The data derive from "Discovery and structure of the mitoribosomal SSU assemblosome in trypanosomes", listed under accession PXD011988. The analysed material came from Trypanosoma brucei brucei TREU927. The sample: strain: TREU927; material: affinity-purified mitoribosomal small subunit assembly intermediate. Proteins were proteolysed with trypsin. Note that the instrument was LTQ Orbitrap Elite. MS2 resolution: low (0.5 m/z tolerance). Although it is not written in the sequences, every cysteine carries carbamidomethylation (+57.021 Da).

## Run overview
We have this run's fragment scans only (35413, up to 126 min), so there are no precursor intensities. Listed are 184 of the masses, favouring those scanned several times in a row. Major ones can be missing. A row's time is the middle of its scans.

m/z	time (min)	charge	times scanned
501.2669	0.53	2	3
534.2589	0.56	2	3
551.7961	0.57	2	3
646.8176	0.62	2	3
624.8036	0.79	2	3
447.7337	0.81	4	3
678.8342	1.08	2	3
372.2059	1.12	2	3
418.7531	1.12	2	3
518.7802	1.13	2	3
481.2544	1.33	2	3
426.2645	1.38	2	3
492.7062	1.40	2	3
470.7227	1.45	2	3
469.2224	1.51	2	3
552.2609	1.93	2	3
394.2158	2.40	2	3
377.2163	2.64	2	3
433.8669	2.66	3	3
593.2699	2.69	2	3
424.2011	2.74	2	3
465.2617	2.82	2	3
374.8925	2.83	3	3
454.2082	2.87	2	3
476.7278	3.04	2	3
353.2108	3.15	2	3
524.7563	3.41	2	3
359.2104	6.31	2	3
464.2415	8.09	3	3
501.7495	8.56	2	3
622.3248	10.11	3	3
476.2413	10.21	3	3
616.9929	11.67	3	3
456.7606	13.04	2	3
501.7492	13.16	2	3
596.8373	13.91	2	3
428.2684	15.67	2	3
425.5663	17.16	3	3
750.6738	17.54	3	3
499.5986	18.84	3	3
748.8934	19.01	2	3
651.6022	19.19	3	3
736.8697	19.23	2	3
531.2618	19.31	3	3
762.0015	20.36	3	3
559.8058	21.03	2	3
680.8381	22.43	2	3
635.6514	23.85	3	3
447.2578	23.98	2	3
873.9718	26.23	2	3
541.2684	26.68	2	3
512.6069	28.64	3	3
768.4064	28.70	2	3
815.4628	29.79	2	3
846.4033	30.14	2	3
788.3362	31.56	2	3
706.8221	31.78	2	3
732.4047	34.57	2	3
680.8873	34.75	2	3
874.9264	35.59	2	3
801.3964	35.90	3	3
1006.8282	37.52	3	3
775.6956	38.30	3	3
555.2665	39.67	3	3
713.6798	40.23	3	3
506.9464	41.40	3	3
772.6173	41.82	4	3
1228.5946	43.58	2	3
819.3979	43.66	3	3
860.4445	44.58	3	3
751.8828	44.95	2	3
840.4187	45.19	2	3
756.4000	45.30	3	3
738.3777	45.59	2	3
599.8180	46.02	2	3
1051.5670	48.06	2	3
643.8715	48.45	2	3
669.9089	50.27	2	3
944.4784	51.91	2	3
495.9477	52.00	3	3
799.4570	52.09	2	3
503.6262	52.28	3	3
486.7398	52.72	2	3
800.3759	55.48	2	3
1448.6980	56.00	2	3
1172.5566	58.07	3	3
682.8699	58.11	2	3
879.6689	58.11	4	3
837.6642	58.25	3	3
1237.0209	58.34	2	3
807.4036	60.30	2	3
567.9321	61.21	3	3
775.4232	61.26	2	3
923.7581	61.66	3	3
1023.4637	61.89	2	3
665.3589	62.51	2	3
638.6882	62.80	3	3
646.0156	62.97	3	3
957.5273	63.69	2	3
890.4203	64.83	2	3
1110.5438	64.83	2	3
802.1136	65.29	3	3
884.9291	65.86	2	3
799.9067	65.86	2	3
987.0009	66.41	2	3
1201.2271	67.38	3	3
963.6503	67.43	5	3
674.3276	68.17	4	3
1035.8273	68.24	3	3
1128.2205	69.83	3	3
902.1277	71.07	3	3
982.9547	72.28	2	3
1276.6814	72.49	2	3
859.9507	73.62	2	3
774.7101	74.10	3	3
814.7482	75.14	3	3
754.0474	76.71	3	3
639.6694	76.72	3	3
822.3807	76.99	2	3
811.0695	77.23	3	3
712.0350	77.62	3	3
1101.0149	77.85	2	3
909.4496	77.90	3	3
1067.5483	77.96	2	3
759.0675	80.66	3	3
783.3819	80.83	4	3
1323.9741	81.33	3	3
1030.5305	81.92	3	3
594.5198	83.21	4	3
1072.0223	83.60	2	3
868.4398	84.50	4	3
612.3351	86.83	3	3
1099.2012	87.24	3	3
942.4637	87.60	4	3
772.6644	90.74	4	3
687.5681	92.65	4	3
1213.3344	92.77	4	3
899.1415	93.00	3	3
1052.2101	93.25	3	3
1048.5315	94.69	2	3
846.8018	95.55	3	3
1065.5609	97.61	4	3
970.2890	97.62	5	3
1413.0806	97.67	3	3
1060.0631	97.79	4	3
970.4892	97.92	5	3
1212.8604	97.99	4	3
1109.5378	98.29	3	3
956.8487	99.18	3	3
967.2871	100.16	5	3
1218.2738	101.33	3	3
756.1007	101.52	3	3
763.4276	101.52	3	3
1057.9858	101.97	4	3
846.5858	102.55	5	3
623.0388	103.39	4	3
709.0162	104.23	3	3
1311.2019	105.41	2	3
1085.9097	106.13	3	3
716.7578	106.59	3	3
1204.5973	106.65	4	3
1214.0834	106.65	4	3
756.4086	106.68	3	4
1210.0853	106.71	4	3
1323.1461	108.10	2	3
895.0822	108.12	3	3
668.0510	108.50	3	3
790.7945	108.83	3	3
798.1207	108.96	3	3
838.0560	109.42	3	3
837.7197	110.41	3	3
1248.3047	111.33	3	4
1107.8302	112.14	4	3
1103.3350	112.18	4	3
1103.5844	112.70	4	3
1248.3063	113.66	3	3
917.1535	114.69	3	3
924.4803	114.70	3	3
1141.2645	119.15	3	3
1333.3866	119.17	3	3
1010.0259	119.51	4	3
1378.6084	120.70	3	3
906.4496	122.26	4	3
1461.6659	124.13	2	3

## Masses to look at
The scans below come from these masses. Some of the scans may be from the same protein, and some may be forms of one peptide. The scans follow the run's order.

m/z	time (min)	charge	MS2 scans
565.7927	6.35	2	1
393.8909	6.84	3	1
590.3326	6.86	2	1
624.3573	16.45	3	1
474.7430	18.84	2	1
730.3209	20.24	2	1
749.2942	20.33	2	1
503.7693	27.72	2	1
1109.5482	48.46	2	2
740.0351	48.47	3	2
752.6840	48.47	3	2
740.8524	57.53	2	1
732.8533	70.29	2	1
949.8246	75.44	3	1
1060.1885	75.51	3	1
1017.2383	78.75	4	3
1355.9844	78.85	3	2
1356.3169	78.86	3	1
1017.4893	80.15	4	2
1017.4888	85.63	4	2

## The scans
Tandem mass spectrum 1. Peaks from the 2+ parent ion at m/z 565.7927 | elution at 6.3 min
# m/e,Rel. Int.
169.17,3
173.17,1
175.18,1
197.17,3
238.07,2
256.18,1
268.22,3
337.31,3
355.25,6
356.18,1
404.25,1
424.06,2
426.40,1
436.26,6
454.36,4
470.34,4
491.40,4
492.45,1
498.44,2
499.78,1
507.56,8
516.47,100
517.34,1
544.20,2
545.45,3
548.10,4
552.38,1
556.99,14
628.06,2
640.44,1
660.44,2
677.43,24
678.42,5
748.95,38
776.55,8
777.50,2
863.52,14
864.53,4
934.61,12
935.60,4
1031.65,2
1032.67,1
Match: VPASVDASTQR
Confidence: 99%
Fragment annotation:
169.17	a2
175.18	y1
197.17	b2
268.22	b3
337.31	b4-H2O
355.25	b4
356.18	b4 13C
436.26	b5-H2O
454.36	b5
491.40	y4
492.45	y4 13C
507.56	y10-H2O²⁺
516.47	y10²⁺
545.45	y5-NH3
556.99	precursor-H2O²⁺
640.44	b7
677.43	y6
678.42	y6 13C
776.55	y7
777.50	y7 13C
863.52	y8
864.53	y8 13C
934.61	y9
935.60	y9 13C

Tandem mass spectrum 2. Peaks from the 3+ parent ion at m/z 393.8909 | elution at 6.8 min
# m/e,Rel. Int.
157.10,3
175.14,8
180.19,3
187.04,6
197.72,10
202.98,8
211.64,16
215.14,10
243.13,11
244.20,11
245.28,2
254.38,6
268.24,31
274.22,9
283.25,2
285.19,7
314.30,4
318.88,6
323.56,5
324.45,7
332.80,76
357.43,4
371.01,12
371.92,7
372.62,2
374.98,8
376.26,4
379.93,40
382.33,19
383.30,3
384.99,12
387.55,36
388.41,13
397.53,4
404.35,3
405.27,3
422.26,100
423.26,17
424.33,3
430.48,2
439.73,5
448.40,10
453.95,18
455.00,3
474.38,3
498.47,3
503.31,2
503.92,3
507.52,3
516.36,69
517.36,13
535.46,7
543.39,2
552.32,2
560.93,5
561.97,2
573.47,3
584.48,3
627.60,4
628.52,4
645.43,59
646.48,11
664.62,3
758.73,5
Match: RQHLEELVR
Confidence: 99%
Fragment annotation:
157.10	y1-H2O
175.14	y1
211.64	b3²⁺
268.24	b4²⁺
274.22	y2
285.19	b2
332.80	b5²⁺
379.93	y6²⁺
405.27	b3-NH3
422.26	b3
423.26	b3 13C
448.40	y7²⁺
453.95	b7²⁺
516.36	y4
535.46	b4
645.43	y5
646.48	y5 13C

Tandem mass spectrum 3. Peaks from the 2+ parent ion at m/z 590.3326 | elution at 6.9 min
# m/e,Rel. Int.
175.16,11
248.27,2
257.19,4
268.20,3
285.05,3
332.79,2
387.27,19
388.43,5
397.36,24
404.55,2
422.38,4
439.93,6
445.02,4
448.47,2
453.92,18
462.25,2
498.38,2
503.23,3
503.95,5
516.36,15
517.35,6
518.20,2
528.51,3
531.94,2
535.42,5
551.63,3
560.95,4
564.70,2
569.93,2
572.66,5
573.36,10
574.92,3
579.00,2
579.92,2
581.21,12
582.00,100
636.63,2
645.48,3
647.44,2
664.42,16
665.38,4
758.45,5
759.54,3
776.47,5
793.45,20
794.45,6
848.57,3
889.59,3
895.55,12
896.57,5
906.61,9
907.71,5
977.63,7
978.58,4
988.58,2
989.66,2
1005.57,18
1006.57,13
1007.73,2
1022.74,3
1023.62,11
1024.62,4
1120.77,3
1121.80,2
The same neutral mass as scan 2, at another charge and at about the same time. Shared peaks include scan 2's b3, b4, b7²⁺, y1, y4, y5 and y7²⁺.
Match: RQHLEELVR
Confidence: 99%
Fragment annotation:
175.16	y1
268.20	b2-NH3
387.27	y3
388.43	y3 13C
397.36	b6²⁺
422.38	b3
448.47	y7²⁺
453.92	b7²⁺
498.38	y4-H2O
516.36	y4
535.42	b4
581.21	precursor-H2O²⁺
645.48	y5
647.44	b5-NH3
664.42	b5
665.38	b5 13C
758.45	y6
776.47	b6-NH3
793.45	b6
794.45	b6 13C
889.59	b7-NH3
895.55	y7
896.57	y7 13C
906.61	b7
907.71	b7 13C
977.63	a8
988.58	b8-NH3
1005.57	b8
1023.62	y8
1024.62	y8 13C

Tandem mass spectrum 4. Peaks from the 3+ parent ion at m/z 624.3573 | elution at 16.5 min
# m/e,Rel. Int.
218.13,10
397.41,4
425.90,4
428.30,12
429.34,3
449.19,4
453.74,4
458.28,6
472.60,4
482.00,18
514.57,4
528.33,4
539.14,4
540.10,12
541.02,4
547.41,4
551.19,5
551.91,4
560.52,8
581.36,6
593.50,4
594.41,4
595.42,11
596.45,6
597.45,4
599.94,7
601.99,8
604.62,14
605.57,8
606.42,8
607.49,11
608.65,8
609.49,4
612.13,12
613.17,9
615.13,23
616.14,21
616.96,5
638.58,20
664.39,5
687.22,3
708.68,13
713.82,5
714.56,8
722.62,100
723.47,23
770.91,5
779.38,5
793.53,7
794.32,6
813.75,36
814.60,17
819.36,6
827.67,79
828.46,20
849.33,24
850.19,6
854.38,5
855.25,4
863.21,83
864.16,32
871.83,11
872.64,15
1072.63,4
Match: RQHLEELVRNPAPIAK
Confidence: 99%
Fragment annotation:
218.13	y2
428.30	y4
429.34	y4 13C
482.00	b12³⁺
540.10	y10²⁺
581.36	b9²⁺
595.42	y11-H2O²⁺
604.62	y11²⁺
638.58	b10²⁺
664.39	b5
722.62	b12²⁺
770.91	b13²⁺
793.53	b6
827.67	b14²⁺
863.21	b15²⁺

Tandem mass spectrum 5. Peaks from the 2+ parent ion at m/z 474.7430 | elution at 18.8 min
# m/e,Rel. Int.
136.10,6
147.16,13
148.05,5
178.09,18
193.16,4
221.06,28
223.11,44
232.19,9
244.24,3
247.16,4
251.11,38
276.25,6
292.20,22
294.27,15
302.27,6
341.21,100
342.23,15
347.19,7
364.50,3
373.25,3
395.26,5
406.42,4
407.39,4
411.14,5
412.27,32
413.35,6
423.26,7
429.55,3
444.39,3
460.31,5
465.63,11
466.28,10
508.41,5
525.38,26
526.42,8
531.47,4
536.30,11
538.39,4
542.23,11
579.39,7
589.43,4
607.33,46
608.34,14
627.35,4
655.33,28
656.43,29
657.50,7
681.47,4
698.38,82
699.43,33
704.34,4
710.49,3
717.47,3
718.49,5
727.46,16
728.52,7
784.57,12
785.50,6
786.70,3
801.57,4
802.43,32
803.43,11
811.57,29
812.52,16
Match: HICMLFK
Confidence: 99%
Fragment annotation:
147.16	y1
223.11	a2
251.11	b2
276.25	y2-H2O
294.27	y2
407.39	y3
411.14	b3
465.63	precursor-H2O²⁺
538.39	y4
542.23	b4
627.35	a5
655.33	b5
698.38	y5
699.43	y5 13C
802.43	b6
803.43	b6 13C
811.57	y6
812.52	y6 13C

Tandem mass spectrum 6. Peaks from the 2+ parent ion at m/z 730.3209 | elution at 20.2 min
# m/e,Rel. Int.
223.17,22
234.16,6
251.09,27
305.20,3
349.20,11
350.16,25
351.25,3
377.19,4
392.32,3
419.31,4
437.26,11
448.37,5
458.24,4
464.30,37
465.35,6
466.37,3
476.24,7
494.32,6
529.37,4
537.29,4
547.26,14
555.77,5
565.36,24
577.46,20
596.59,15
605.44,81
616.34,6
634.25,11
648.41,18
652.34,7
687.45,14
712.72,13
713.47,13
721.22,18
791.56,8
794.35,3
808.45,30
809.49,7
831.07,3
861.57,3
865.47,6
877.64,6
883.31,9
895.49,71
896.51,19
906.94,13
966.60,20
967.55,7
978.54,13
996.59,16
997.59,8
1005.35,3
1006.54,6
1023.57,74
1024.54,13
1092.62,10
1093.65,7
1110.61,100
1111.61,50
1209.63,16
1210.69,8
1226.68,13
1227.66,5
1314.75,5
Match: SYVSGASCALDDSK
Confidence: 99%
Fragment annotation:
223.17	a2
251.09	b2
349.20	y3
350.16	b3
351.25	b3 13C
419.31	b4-H2O
437.26	b4
448.37	y8²⁺
464.30	y4
465.35	y4 13C
476.24	b5-H2O
494.32	b5
537.29	a6
547.26	b6-H2O
555.77	y11²⁺
565.36	b6
577.46	y5
596.59	y12-H2O²⁺
605.44	y12²⁺
648.41	y6
652.34	b7
721.22	precursor-H2O²⁺
794.35	b8-H2O
808.45	y7
809.49	y7 13C
865.47	b9-H2O
895.49	y8
896.51	y8 13C
966.60	y9
967.55	y9 13C
978.54	b10-H2O
996.59	b10
997.59	b10 13C
1006.54	y10-NH3
1023.57	y10
1024.54	y10 13C
1092.62	y11-H2O
1110.61	y11
1209.63	y12
1210.69	y12 13C
1226.68	b12
1227.66	b12 13C

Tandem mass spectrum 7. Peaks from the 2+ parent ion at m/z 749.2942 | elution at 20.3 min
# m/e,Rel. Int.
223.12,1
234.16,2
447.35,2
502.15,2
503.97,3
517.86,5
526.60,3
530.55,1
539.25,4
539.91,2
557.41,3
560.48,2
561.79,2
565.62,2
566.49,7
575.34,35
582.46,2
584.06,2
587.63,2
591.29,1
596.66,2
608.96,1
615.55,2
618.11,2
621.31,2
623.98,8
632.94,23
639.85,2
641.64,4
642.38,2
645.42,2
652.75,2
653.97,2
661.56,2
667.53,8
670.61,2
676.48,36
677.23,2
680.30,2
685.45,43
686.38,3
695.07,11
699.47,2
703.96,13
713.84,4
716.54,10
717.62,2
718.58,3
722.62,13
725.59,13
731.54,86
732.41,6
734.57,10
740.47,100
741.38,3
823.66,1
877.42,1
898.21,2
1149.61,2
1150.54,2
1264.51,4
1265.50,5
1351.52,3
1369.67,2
Match: SYVSGASCALDDSK with a calcium ion in place of two protons (+37.947 Da) (unlocalised)
Confidence: 60%
Fragment annotation:
502.15	y4
740.47	precursor-H2O²⁺
1264.51	b12
1351.52	b13

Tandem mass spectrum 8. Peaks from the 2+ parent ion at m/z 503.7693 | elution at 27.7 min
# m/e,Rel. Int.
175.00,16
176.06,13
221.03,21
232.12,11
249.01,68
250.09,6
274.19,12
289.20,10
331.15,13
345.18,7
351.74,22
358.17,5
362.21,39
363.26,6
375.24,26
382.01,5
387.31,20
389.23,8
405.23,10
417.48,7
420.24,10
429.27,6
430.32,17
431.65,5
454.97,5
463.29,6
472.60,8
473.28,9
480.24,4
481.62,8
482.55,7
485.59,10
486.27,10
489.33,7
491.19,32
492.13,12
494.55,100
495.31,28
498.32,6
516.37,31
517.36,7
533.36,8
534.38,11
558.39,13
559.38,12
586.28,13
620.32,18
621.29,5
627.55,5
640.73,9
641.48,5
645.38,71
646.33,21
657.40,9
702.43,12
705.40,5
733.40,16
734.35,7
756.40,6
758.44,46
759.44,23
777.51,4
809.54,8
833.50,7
Compared with scan 3, this peptide measures about 173.13 Da lighter. The peaks in common include that scan's y1, y3, y4, y5 and y6. Moved by the same mass: that scan's b3 to 249.01 (b2 here), b4 to 362.21 (b3 here), b5 to 491.19 (b4 here), b6 to 620.32 (b5 here), b7 to 733.40 (b6 here).
Match: [-17.0265]-QHLEELVR
Confidence: 99%
Fragment annotation:
175.00	y1
221.03	a2
232.12	b2-NH3
249.01	b2
274.19	y2
345.18	b3-NH3
362.21	b3
363.26	b3 13C
387.31	y3
463.29	a4
473.28	b4-H2O
491.19	b4
492.13	b4 13C
494.55	precursor-H2O²⁺
498.32	y4-H2O
516.37	y4
517.36	y4 13C
620.32	b5
621.29	b5 13C
645.38	y5
646.33	y5 13C
705.40	a6
733.40	b6
734.35	b6 13C
758.44	y6
759.44	y6 13C

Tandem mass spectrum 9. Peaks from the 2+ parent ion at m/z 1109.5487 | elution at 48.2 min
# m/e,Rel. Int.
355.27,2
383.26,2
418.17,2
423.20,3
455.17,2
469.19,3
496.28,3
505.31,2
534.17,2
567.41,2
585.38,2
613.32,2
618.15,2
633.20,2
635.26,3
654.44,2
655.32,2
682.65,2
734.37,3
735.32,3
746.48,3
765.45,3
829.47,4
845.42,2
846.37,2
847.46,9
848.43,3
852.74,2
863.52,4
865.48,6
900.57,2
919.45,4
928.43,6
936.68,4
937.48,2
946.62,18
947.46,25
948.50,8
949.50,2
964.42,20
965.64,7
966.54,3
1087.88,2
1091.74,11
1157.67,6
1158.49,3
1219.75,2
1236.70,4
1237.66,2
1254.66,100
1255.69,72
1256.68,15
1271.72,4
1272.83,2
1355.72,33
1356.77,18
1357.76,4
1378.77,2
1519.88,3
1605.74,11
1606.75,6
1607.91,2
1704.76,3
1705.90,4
Match: EGDVIVSYTPPLPTEDAGTTR
Confidence: 90%
Fragment annotation:
496.28	b5-H2O
505.31	y5
585.38	a6
613.32	b6
845.42	b8-H2O
863.52	b8
900.57	y17-H2O²⁺
946.62	b9-H2O
947.46	y9
948.50	y9 13C
964.42	b9
1157.67	y11
1236.70	y12-H2O
1254.66	y12
1255.69	y12 13C
1271.72	b12
1272.83	b12 13C
1355.72	y13
1356.77	y13 13C
1605.74	y15
1606.75	y15 13C
1704.76	y16

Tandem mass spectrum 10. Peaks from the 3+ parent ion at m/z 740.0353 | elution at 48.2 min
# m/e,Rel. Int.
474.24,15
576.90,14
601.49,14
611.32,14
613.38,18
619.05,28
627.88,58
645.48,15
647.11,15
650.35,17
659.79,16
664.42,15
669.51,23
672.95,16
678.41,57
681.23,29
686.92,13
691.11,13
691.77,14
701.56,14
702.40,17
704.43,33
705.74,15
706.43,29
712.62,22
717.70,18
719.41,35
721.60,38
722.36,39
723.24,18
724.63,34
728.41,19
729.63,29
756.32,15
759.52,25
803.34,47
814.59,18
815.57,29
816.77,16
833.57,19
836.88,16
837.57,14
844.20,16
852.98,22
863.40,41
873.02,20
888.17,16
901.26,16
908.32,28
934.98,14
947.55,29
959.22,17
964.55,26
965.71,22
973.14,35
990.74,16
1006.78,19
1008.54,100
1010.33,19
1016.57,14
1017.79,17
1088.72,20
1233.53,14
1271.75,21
Same neutral mass as scan 9, in a different charge state and at about the same time. The peaks in common include scan 9's b6, b8, b9, b12 and y9.
Match: EGDVIVSYTPPLPTEDAGTTR
Confidence: 90%
Fragment annotation:
613.38	b6
627.88	y12²⁺
678.41	y13²⁺
803.34	y15²⁺
852.98	y16²⁺
863.40	b8
947.55	y9
959.22	y18²⁺
964.55	b9
1016.57	y19²⁺
1271.75	b12

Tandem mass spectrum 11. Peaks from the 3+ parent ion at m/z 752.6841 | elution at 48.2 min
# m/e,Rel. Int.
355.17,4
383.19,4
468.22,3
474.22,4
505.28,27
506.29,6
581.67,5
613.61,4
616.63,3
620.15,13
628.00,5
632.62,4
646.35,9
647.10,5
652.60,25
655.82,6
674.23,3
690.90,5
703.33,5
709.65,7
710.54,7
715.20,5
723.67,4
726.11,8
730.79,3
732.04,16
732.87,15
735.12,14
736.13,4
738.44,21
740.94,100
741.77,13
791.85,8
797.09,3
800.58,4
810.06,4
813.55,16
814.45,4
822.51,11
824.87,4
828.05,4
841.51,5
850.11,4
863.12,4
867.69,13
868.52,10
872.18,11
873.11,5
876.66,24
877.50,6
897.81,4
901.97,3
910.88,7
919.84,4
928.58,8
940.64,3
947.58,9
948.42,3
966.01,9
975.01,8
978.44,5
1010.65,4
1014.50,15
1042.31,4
Match: none found

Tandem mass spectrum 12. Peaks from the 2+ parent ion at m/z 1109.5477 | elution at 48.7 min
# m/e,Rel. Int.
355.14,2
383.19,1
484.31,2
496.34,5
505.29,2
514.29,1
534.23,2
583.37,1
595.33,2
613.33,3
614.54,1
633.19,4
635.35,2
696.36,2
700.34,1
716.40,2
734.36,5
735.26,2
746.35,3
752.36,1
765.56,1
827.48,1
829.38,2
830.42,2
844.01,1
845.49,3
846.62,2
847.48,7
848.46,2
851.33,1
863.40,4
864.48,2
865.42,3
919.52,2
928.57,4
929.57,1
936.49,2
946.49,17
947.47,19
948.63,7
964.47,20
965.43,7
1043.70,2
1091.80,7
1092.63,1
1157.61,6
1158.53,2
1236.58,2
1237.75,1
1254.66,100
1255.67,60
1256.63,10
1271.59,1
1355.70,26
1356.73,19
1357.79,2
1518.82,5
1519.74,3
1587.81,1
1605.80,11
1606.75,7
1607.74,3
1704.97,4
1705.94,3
Same precursor as scan 9. The peaks in common include that scan's b9, y5, y9, y11, y12, y13, y15 and y16.
Match: EGDVIVSYTPPLPTEDAGTTR
Confidence: 90%
Fragment annotation:
383.19	b4-H2O
496.34	b5-H2O
505.29	y5
514.29	b5
595.33	b6-H2O
613.33	b6
700.34	b7
845.49	b8-H2O
846.62	b8-H2O 13C
863.40	b8
864.48	b8 13C
946.49	b9-H2O
947.47	y9
948.63	y9 13C
964.47	b9
965.43	b9 13C
1157.61	y11
1254.66	y12
1255.67	y12 13C
1355.70	y13
1356.73	y13 13C
1518.82	y14
1519.74	y14 13C
1587.81	y15-H2O
1605.80	y15
1606.75	y15 13C
1704.97	y16
1705.94	y16 13C

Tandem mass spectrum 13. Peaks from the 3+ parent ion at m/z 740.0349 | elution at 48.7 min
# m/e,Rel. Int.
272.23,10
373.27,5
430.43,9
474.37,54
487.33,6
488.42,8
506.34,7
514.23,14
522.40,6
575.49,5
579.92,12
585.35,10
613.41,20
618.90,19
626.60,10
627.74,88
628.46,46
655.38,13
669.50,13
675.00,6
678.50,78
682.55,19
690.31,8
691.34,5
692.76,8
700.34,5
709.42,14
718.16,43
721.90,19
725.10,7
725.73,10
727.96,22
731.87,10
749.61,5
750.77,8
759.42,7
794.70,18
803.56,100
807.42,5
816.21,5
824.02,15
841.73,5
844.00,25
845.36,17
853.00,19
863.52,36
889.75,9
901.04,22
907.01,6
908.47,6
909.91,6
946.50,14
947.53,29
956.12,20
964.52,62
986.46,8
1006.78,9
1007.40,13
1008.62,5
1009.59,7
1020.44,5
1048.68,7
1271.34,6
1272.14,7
Same neutral mass as scan 9, in a different charge state. Recurring here: that scan's b6, b8, b9 and y9.
Match: EGDVIVSYTPPLPTEDAGTTR
Confidence: 90%
Fragment annotation:
373.27	a4
474.37	y9²⁺
487.33	y5-H2O
488.42	y5-NH3
514.23	b5
585.35	a6
613.41	b6
618.90	y12-H2O²⁺
627.74	y12²⁺ or b12-H2O²⁺
669.50	y13-H2O²⁺
678.50	y13²⁺
700.34	b7
794.70	y15-H2O²⁺
803.56	y15²⁺
844.00	y16-H2O²⁺
853.00	y16²⁺
863.52	b8
946.50	b9-H2O
947.53	y9
964.52	b9

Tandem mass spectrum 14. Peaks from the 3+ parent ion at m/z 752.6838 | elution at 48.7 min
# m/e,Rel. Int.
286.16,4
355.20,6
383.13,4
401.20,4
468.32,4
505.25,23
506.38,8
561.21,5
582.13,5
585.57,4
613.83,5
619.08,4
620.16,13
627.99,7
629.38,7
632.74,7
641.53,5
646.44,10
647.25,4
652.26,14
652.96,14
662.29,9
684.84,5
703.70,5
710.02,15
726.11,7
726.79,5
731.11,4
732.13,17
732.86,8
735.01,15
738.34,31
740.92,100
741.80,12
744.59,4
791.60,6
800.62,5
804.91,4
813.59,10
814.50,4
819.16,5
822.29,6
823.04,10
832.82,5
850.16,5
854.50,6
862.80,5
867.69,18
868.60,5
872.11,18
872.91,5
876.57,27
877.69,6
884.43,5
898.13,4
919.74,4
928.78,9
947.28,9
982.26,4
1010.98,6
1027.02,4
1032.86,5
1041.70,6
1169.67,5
Match: not identified

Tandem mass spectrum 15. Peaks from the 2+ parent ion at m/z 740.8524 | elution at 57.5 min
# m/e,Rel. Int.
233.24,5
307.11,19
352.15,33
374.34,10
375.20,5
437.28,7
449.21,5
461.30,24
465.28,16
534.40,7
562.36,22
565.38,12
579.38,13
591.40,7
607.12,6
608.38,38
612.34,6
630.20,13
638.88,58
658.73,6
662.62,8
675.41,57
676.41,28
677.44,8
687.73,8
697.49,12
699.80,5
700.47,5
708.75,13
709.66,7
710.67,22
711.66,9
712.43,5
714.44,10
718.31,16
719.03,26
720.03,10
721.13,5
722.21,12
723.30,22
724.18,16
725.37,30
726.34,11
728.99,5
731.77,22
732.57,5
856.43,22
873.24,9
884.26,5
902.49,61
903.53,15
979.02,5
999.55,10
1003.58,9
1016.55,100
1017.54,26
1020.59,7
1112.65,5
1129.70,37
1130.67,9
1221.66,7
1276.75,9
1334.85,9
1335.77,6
Match: GFFLNYMM[+15.9949]SNLK
Confidence: 99%
Fragment annotation:
352.15	b3
374.34	y3
437.28	a4
461.30	y4
465.28	b4
562.36	b5-NH3
565.38	y9²⁺
579.38	b5
591.40	y5-NH3
608.38	y5
638.88	y10²⁺
714.44	a6
725.37	b6-NH3
726.34	b6-NH3 13C
731.77	precursor-H2O²⁺
856.43	b7-NH3
902.49	y7
903.53	y7 13C
999.55	y8-NH3
1016.55	y8
1017.54	y8 13C
1020.59	b8
1112.65	y9-NH3
1129.70	y9
1130.67	y9 13C
1221.66	b10
1276.75	y10

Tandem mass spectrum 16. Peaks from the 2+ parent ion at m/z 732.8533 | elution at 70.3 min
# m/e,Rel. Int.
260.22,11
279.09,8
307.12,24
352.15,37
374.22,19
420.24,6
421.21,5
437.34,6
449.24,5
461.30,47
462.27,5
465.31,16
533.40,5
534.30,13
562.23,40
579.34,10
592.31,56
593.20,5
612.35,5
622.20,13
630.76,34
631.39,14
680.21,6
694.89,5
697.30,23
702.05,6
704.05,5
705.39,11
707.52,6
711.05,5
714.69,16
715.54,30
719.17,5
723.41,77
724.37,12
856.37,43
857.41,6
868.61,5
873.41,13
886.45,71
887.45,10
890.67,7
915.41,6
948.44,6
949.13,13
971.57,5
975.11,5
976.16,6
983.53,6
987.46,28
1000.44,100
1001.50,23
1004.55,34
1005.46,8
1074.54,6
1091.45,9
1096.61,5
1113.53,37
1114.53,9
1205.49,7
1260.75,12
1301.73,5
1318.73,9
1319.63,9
Against scan 15, this peptide measures about 16.00 Da lighter. Recurring here: that scan's b3, b4, b5, y3 and y4. Moved by the same mass: scan 15's b8 to 1004.55, b10 to 1205.49, y5 to 592.31, y7 to 886.45, y8 to 1000.44.
Match: GFFLNYMMSNLK
Confidence: 99%
Fragment annotation:
260.22	y2
352.15	b3
374.22	y3
437.34	a4
461.30	y4
462.27	y4 13C
465.31	b4
562.23	b5-NH3
579.34	b5
592.31	y5
593.20	y5 13C
630.76	y10²⁺
705.39	y6-H2O
723.41	y6
856.37	b7-NH3
857.41	b7-NH3 13C
873.41	b7
886.45	y7
887.45	y7 13C
983.53	y8-NH3
987.46	b8-NH3
1000.44	y8
1001.50	y8 13C
1004.55	b8
1005.46	b8 13C
1074.54	b9-NH3
1091.45	b9
1096.61	y9-NH3
1113.53	y9
1114.53	y9 13C
1205.49	b10
1260.75	y10
1318.73	b11
1319.63	b11 13C

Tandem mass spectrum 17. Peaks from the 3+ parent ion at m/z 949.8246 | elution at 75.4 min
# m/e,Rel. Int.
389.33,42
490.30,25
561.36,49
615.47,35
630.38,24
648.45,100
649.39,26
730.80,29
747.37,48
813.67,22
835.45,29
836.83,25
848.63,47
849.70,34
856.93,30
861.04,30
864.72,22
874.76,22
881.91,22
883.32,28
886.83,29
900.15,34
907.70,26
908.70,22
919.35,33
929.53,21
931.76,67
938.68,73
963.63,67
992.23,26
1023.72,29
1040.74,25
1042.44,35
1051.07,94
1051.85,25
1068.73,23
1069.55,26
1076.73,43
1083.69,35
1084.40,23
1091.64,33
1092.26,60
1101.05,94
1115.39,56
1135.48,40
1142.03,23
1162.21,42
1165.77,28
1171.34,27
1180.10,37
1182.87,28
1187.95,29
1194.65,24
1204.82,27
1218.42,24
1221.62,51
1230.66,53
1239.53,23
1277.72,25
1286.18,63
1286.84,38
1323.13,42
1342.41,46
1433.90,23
Match: YIELADLQHPPSIFFLDTVSATGQGK
Confidence: 99%
Fragment annotation:
389.33	y4
490.30	y5
561.36	y6
648.45	y7
649.39	y7 13C
747.37	y8
848.63	y9
883.32	y17²⁺
886.83	b15²⁺
929.53	b8-NH3
963.63	y10
1051.07	b18²⁺
1076.73	y11
1083.69	b9
1101.05	b19²⁺
1180.10	b21²⁺
1221.62	y23²⁺
1277.72	b11
1286.18	y24²⁺
1323.13	b24²⁺

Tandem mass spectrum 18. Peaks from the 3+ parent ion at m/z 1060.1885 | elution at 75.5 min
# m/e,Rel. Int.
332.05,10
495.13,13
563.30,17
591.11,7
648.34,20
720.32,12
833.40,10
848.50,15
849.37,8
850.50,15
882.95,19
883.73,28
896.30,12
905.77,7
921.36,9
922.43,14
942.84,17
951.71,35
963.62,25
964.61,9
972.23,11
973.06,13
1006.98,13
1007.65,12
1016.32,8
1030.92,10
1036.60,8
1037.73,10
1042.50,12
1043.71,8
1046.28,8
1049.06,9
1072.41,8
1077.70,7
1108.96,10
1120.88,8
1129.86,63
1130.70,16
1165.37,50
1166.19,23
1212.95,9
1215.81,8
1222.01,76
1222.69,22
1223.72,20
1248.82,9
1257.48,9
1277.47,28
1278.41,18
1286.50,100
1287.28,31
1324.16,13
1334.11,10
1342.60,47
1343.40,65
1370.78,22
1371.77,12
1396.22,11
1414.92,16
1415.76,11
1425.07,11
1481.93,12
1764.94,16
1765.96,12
Relative to scan 17, the neutral mass is about 331.09 Da heavier. Recurring here: that scan's y7, y10, y17²⁺, y23²⁺ and y24²⁺. Shifted by that mass: that scan's b9 to 1414.92 (b12 here).
Match: CGNYIELADLQHPPSIFFLDTVSATGQGK
Confidence: 99%
Fragment annotation:
332.05	b3 or y3
495.13	b4
591.11	b5-NH3
648.34	y7
720.32	b6-NH3
833.40	b7-NH3
848.50	y9 or b15²⁺
850.50	b7
882.95	y17²⁺
921.36	b8
951.71	y18²⁺
963.62	y10
964.61	y10 13C
1036.60	b9
1072.41	y20²⁺
1108.96	b19²⁺
1120.88	y21-H2O²⁺
1129.86	y21²⁺
1165.37	y22²⁺
1212.95	y23-H2O²⁺
1222.01	y23²⁺
1257.48	b22-H2O²⁺
1277.47	b11 or y24-H2O²⁺
1286.50	y24²⁺
1342.60	y25²⁺
1370.78	y13
1371.77	y13 13C
1414.92	b12
1415.76	b12 13C
1764.94	y17
1765.96	y17 13C

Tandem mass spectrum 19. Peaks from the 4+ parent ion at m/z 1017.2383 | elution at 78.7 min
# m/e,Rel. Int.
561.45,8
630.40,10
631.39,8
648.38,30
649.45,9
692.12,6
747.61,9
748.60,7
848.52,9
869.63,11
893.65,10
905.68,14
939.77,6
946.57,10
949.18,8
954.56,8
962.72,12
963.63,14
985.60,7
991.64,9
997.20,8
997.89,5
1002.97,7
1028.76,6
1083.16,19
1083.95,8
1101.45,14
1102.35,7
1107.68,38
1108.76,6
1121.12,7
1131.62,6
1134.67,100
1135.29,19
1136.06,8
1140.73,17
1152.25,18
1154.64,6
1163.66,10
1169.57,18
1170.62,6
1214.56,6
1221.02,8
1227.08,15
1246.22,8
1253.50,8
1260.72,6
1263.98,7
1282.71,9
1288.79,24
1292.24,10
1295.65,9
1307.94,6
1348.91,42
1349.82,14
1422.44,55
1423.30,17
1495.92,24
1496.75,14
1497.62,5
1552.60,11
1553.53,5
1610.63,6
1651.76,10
Relative to scan 18, this peptide measures about 887.38 Da heavier. The peaks in common include that scan's y7 and y10. Shifted by that mass, divided by the ion's charge: scan 18's b19²⁺ to 1552.60 (b26²⁺ here).
Match: NFWMTAHCGNYIELADLQHPPSIFFLDTVSATGQGK
Confidence: 90%
Fragment annotation:
561.45	y6
630.40	y7-H2O
648.38	y7
649.45	y7 13C
692.12	b11²⁺
747.61	y8
848.52	y9
869.63	b14²⁺
946.57	y10-NH3
962.72	b16²⁺
963.63	y10
1083.16	b18²⁺
1107.68	b28³⁺
1169.57	b30³⁺
1227.08	b32³⁺
1292.24	b22²⁺
1348.91	b23²⁺
1422.44	b24²⁺
1495.92	b25²⁺ or b12
1552.60	b26²⁺

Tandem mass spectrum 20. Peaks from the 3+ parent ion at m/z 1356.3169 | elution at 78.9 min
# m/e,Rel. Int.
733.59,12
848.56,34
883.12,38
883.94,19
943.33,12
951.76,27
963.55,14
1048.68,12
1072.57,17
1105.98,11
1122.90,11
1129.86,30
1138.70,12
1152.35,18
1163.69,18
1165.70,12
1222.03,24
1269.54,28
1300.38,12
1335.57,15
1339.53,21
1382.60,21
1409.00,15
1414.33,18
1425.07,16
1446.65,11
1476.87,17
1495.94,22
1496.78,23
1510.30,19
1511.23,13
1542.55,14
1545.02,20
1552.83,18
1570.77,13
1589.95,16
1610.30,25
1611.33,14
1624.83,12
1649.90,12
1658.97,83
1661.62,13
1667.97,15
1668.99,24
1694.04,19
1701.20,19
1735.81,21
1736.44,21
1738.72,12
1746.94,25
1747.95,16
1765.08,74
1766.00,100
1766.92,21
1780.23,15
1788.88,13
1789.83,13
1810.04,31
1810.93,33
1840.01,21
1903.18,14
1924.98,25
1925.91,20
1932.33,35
Against scan 18, this peptide measures about 888.39 Da heavier. Recurring here: scan 18's y10, y17, y17²⁺, y18²⁺, y20²⁺ and y22²⁺.
Match: NFWMTAHCGNYIELADLQ[+0.9840]HPPSIFFLDTVSATGQGK
Confidence: 80%
Fragment annotation:
848.56	y9
883.12	y17²⁺
951.76	y18²⁺
963.55	y10
1048.68	b8
1072.57	y20²⁺
1129.86	y21²⁺ or y31³⁺
1152.35	b19²⁺
1165.70	y22²⁺
1269.54	y34³⁺
1382.60	b11
1425.07	y26²⁺
1510.30	y28²⁺
1552.83	b26²⁺ or y15-H2O
1570.77	y15
1610.30	b27²⁺
1624.83	b13
1649.90	y16-H2O or y30-H2O²⁺
1658.97	y30²⁺
1667.97	y16
1746.94	y17-H2O
1747.95	y17-H2O 13C
1765.08	y17
1766.00	y17 13C
1810.04	y33²⁺
1840.01	b32²⁺
1932.33	b34²⁺

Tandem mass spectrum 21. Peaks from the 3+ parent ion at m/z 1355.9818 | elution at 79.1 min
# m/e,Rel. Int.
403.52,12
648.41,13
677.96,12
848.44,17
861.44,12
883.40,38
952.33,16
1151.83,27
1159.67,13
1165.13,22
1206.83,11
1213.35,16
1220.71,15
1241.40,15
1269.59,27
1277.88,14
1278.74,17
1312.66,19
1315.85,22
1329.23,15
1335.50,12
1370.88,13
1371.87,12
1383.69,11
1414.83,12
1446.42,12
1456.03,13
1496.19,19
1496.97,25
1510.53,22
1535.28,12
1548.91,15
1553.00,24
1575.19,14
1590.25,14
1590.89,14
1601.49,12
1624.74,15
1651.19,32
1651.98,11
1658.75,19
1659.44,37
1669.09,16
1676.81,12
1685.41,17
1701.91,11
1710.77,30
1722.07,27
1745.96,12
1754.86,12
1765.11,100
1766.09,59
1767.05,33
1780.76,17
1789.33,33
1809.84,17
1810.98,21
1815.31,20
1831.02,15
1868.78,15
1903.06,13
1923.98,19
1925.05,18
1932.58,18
Against scan 18, the neutral mass is about 887.38 Da heavier. Shared peaks include scan 18's y7, y13, y17, y17²⁺ and y22²⁺. Moved by the same mass: scan 18's b9 to 1923.98 (b16 here).
Match: NFWMTAHCGNYIELADLQHPPSIFFLDTVSATGQGK
Confidence: 90%
Fragment annotation:
648.41	y7
848.44	y9
883.40	y17²⁺
1151.83	b19²⁺
1165.13	y22²⁺
1370.88	y13
1371.87	y13 13C
1590.25	y29²⁺
1624.74	b13
1658.75	y30²⁺
1765.11	y17
1766.09	y17 13C
1789.33	b31²⁺
1809.84	y33²⁺
1903.06	y34²⁺
1923.98	b16
1925.05	b16 13C

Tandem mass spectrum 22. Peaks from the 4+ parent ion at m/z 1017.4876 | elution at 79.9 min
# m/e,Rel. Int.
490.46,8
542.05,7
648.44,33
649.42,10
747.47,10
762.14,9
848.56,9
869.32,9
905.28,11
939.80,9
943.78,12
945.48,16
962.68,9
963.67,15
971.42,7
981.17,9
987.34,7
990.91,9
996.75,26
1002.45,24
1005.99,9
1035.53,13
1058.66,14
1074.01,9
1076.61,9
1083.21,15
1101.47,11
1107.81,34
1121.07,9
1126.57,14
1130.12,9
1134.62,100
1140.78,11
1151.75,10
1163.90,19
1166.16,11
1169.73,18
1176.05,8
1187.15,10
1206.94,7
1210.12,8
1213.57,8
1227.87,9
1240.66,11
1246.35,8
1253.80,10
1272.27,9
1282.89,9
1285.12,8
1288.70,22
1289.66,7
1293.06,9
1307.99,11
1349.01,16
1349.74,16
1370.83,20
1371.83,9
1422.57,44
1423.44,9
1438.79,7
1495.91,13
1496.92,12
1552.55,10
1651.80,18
Match: NFWMTAHCGNYIELADLQHPPSIFFLDTVSATGQGK as its M+1 isotope
Confidence: 35%
Could also be: NFWMTAHCGNYIELADLQ[+0.9840]HPPSIFFLDTVSATGQGK, 20%; NFWMTAHCGN[+0.9840]YIELADLQHPPSIFFLDTVSATGQGK, 10%; N[+0.9840]FWMTAHCGNYIELADLQHPPSIFFLDTVSATGQGK, 10%
Fragment annotation (best match):
490.46	y5
648.44	y7
649.42	y7 13C
747.47	y8
848.56	y9
905.28	b15²⁺
962.68	b16²⁺
963.67	y10
1035.53	b26³⁺
1058.66	y11-H2O
1076.61	y11
1083.21	b18²⁺
1151.75	b19²⁺
1213.57	y23-NH3²⁺
1288.70	b34³⁺
1349.01	b23²⁺
1370.83	y13
1371.83	y13 13C
1422.57	b24²⁺
1495.91	b25²⁺ or b12
1552.55	b26²⁺

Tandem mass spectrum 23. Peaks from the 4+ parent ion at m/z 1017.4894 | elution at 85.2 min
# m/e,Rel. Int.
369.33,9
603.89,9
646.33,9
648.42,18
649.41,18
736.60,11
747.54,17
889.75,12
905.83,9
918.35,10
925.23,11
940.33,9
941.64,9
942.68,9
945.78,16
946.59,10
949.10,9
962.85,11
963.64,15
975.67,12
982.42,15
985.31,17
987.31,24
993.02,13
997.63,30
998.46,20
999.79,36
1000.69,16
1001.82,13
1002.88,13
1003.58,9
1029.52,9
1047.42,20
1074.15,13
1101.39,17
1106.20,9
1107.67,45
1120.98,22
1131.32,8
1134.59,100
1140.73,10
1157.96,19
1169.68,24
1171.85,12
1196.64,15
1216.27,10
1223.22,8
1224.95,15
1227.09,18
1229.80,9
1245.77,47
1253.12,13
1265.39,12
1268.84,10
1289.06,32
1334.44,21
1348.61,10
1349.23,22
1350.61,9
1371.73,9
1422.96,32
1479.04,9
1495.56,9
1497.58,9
Match: NFWMTAHCGNYIELADLQHPPSIFFLDTVSATGQGK as its M+1 isotope
Confidence: 60%
Could also be: N[+0.9840]FWMTAHCGNYIELADLQHPPSIFFLDTVSATGQGK, 10%
The 1 Da shift has two readings: isotope or deamidation.
Fragment annotation (best match):
648.42	y7
747.54	y8
962.85	b16²⁺
963.64	y10
1106.20	y30³⁺
1107.67	b28³⁺
1245.77	b33³⁺
1348.61	b23²⁺
1495.56	b12 or b25²⁺

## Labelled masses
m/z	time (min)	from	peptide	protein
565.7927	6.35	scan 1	VPASVDASTQR	Uncharacterized protein (Q381T7)
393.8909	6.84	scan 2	RQHLEELVR	Uncharacterized protein (Q381T7)
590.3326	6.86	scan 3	RQHLEELVR	Uncharacterized protein (Q381T7)
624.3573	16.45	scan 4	RQHLEELVRNPAPIAK	Uncharacterized protein (Q381T7)
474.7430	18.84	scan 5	HICMLFK	Uncharacterized protein (Q381T7)
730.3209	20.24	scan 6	SYVSGASCALDDSK	Uncharacterized protein (Q381T7)
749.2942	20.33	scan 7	SYVSGASCALDDSK and a calcium ion in place of two protons (+37.947 Da), position not fixed by the fragments (uncertain)	Uncharacterized protein (Q381T7), if the peptide is right
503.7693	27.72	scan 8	[-17.0265]-QHLEELVR	Uncharacterized protein (Q381T7)
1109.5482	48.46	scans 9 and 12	EGDVIVSYTPPLPTEDAGTTR	Uncharacterized protein (Q381T7)
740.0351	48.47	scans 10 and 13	EGDVIVSYTPPLPTEDAGTTR	Uncharacterized protein (Q381T7)
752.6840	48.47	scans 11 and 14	no label	-
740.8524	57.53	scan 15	GFFLNYMM[+15.9949]SNLK	Uncharacterized protein (Q381T7)
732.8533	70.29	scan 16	GFFLNYMMSNLK	Uncharacterized protein (Q381T7)
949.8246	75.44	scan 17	YIELADLQHPPSIFFLDTVSATGQGK	Uncharacterized protein (Q381T7)
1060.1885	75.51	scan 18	CGNYIELADLQHPPSIFFLDTVSATGQGK	Uncharacterized protein (Q381T7)
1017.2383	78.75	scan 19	NFWMTAHCGNYIELADLQHPPSIFFLDTVSATGQGK	Uncharacterized protein (Q381T7)
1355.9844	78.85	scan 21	NFWMTAHCGNYIELADLQHPPSIFFLDTVSATGQGK	Uncharacterized protein (Q381T7)
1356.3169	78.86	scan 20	NFWMTAHCGNYIELADLQ[+0.9840]HPPSIFFLDTVSATGQGK (uncertain)	Uncharacterized protein (Q381T7), if the peptide is right
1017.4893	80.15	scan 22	NFWMTAHCGNYIELADLQHPPSIFFLDTVSATGQGK as its M+1 isotope (only a guess)	Uncharacterized protein (Q381T7), if the peptide is right
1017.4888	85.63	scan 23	NFWMTAHCGNYIELADLQHPPSIFFLDTVSATGQGK as its M+1 isotope (uncertain)	Uncharacterized protein (Q381T7), if the peptide is right

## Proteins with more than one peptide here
- Scans 1, 2, 3, 4, 5, 6, 8, 9, 10, 12, 13, 15, 16, 17, 18, 19 and 21: 11 peptides of Uncharacterized protein (Tb11.01.6620, Q381T7). These scans cover residues 199-234, 263-285, 307-350 and 353-366 of its 507 residues. Scans 7, 20, 22 and 23 may belong here too.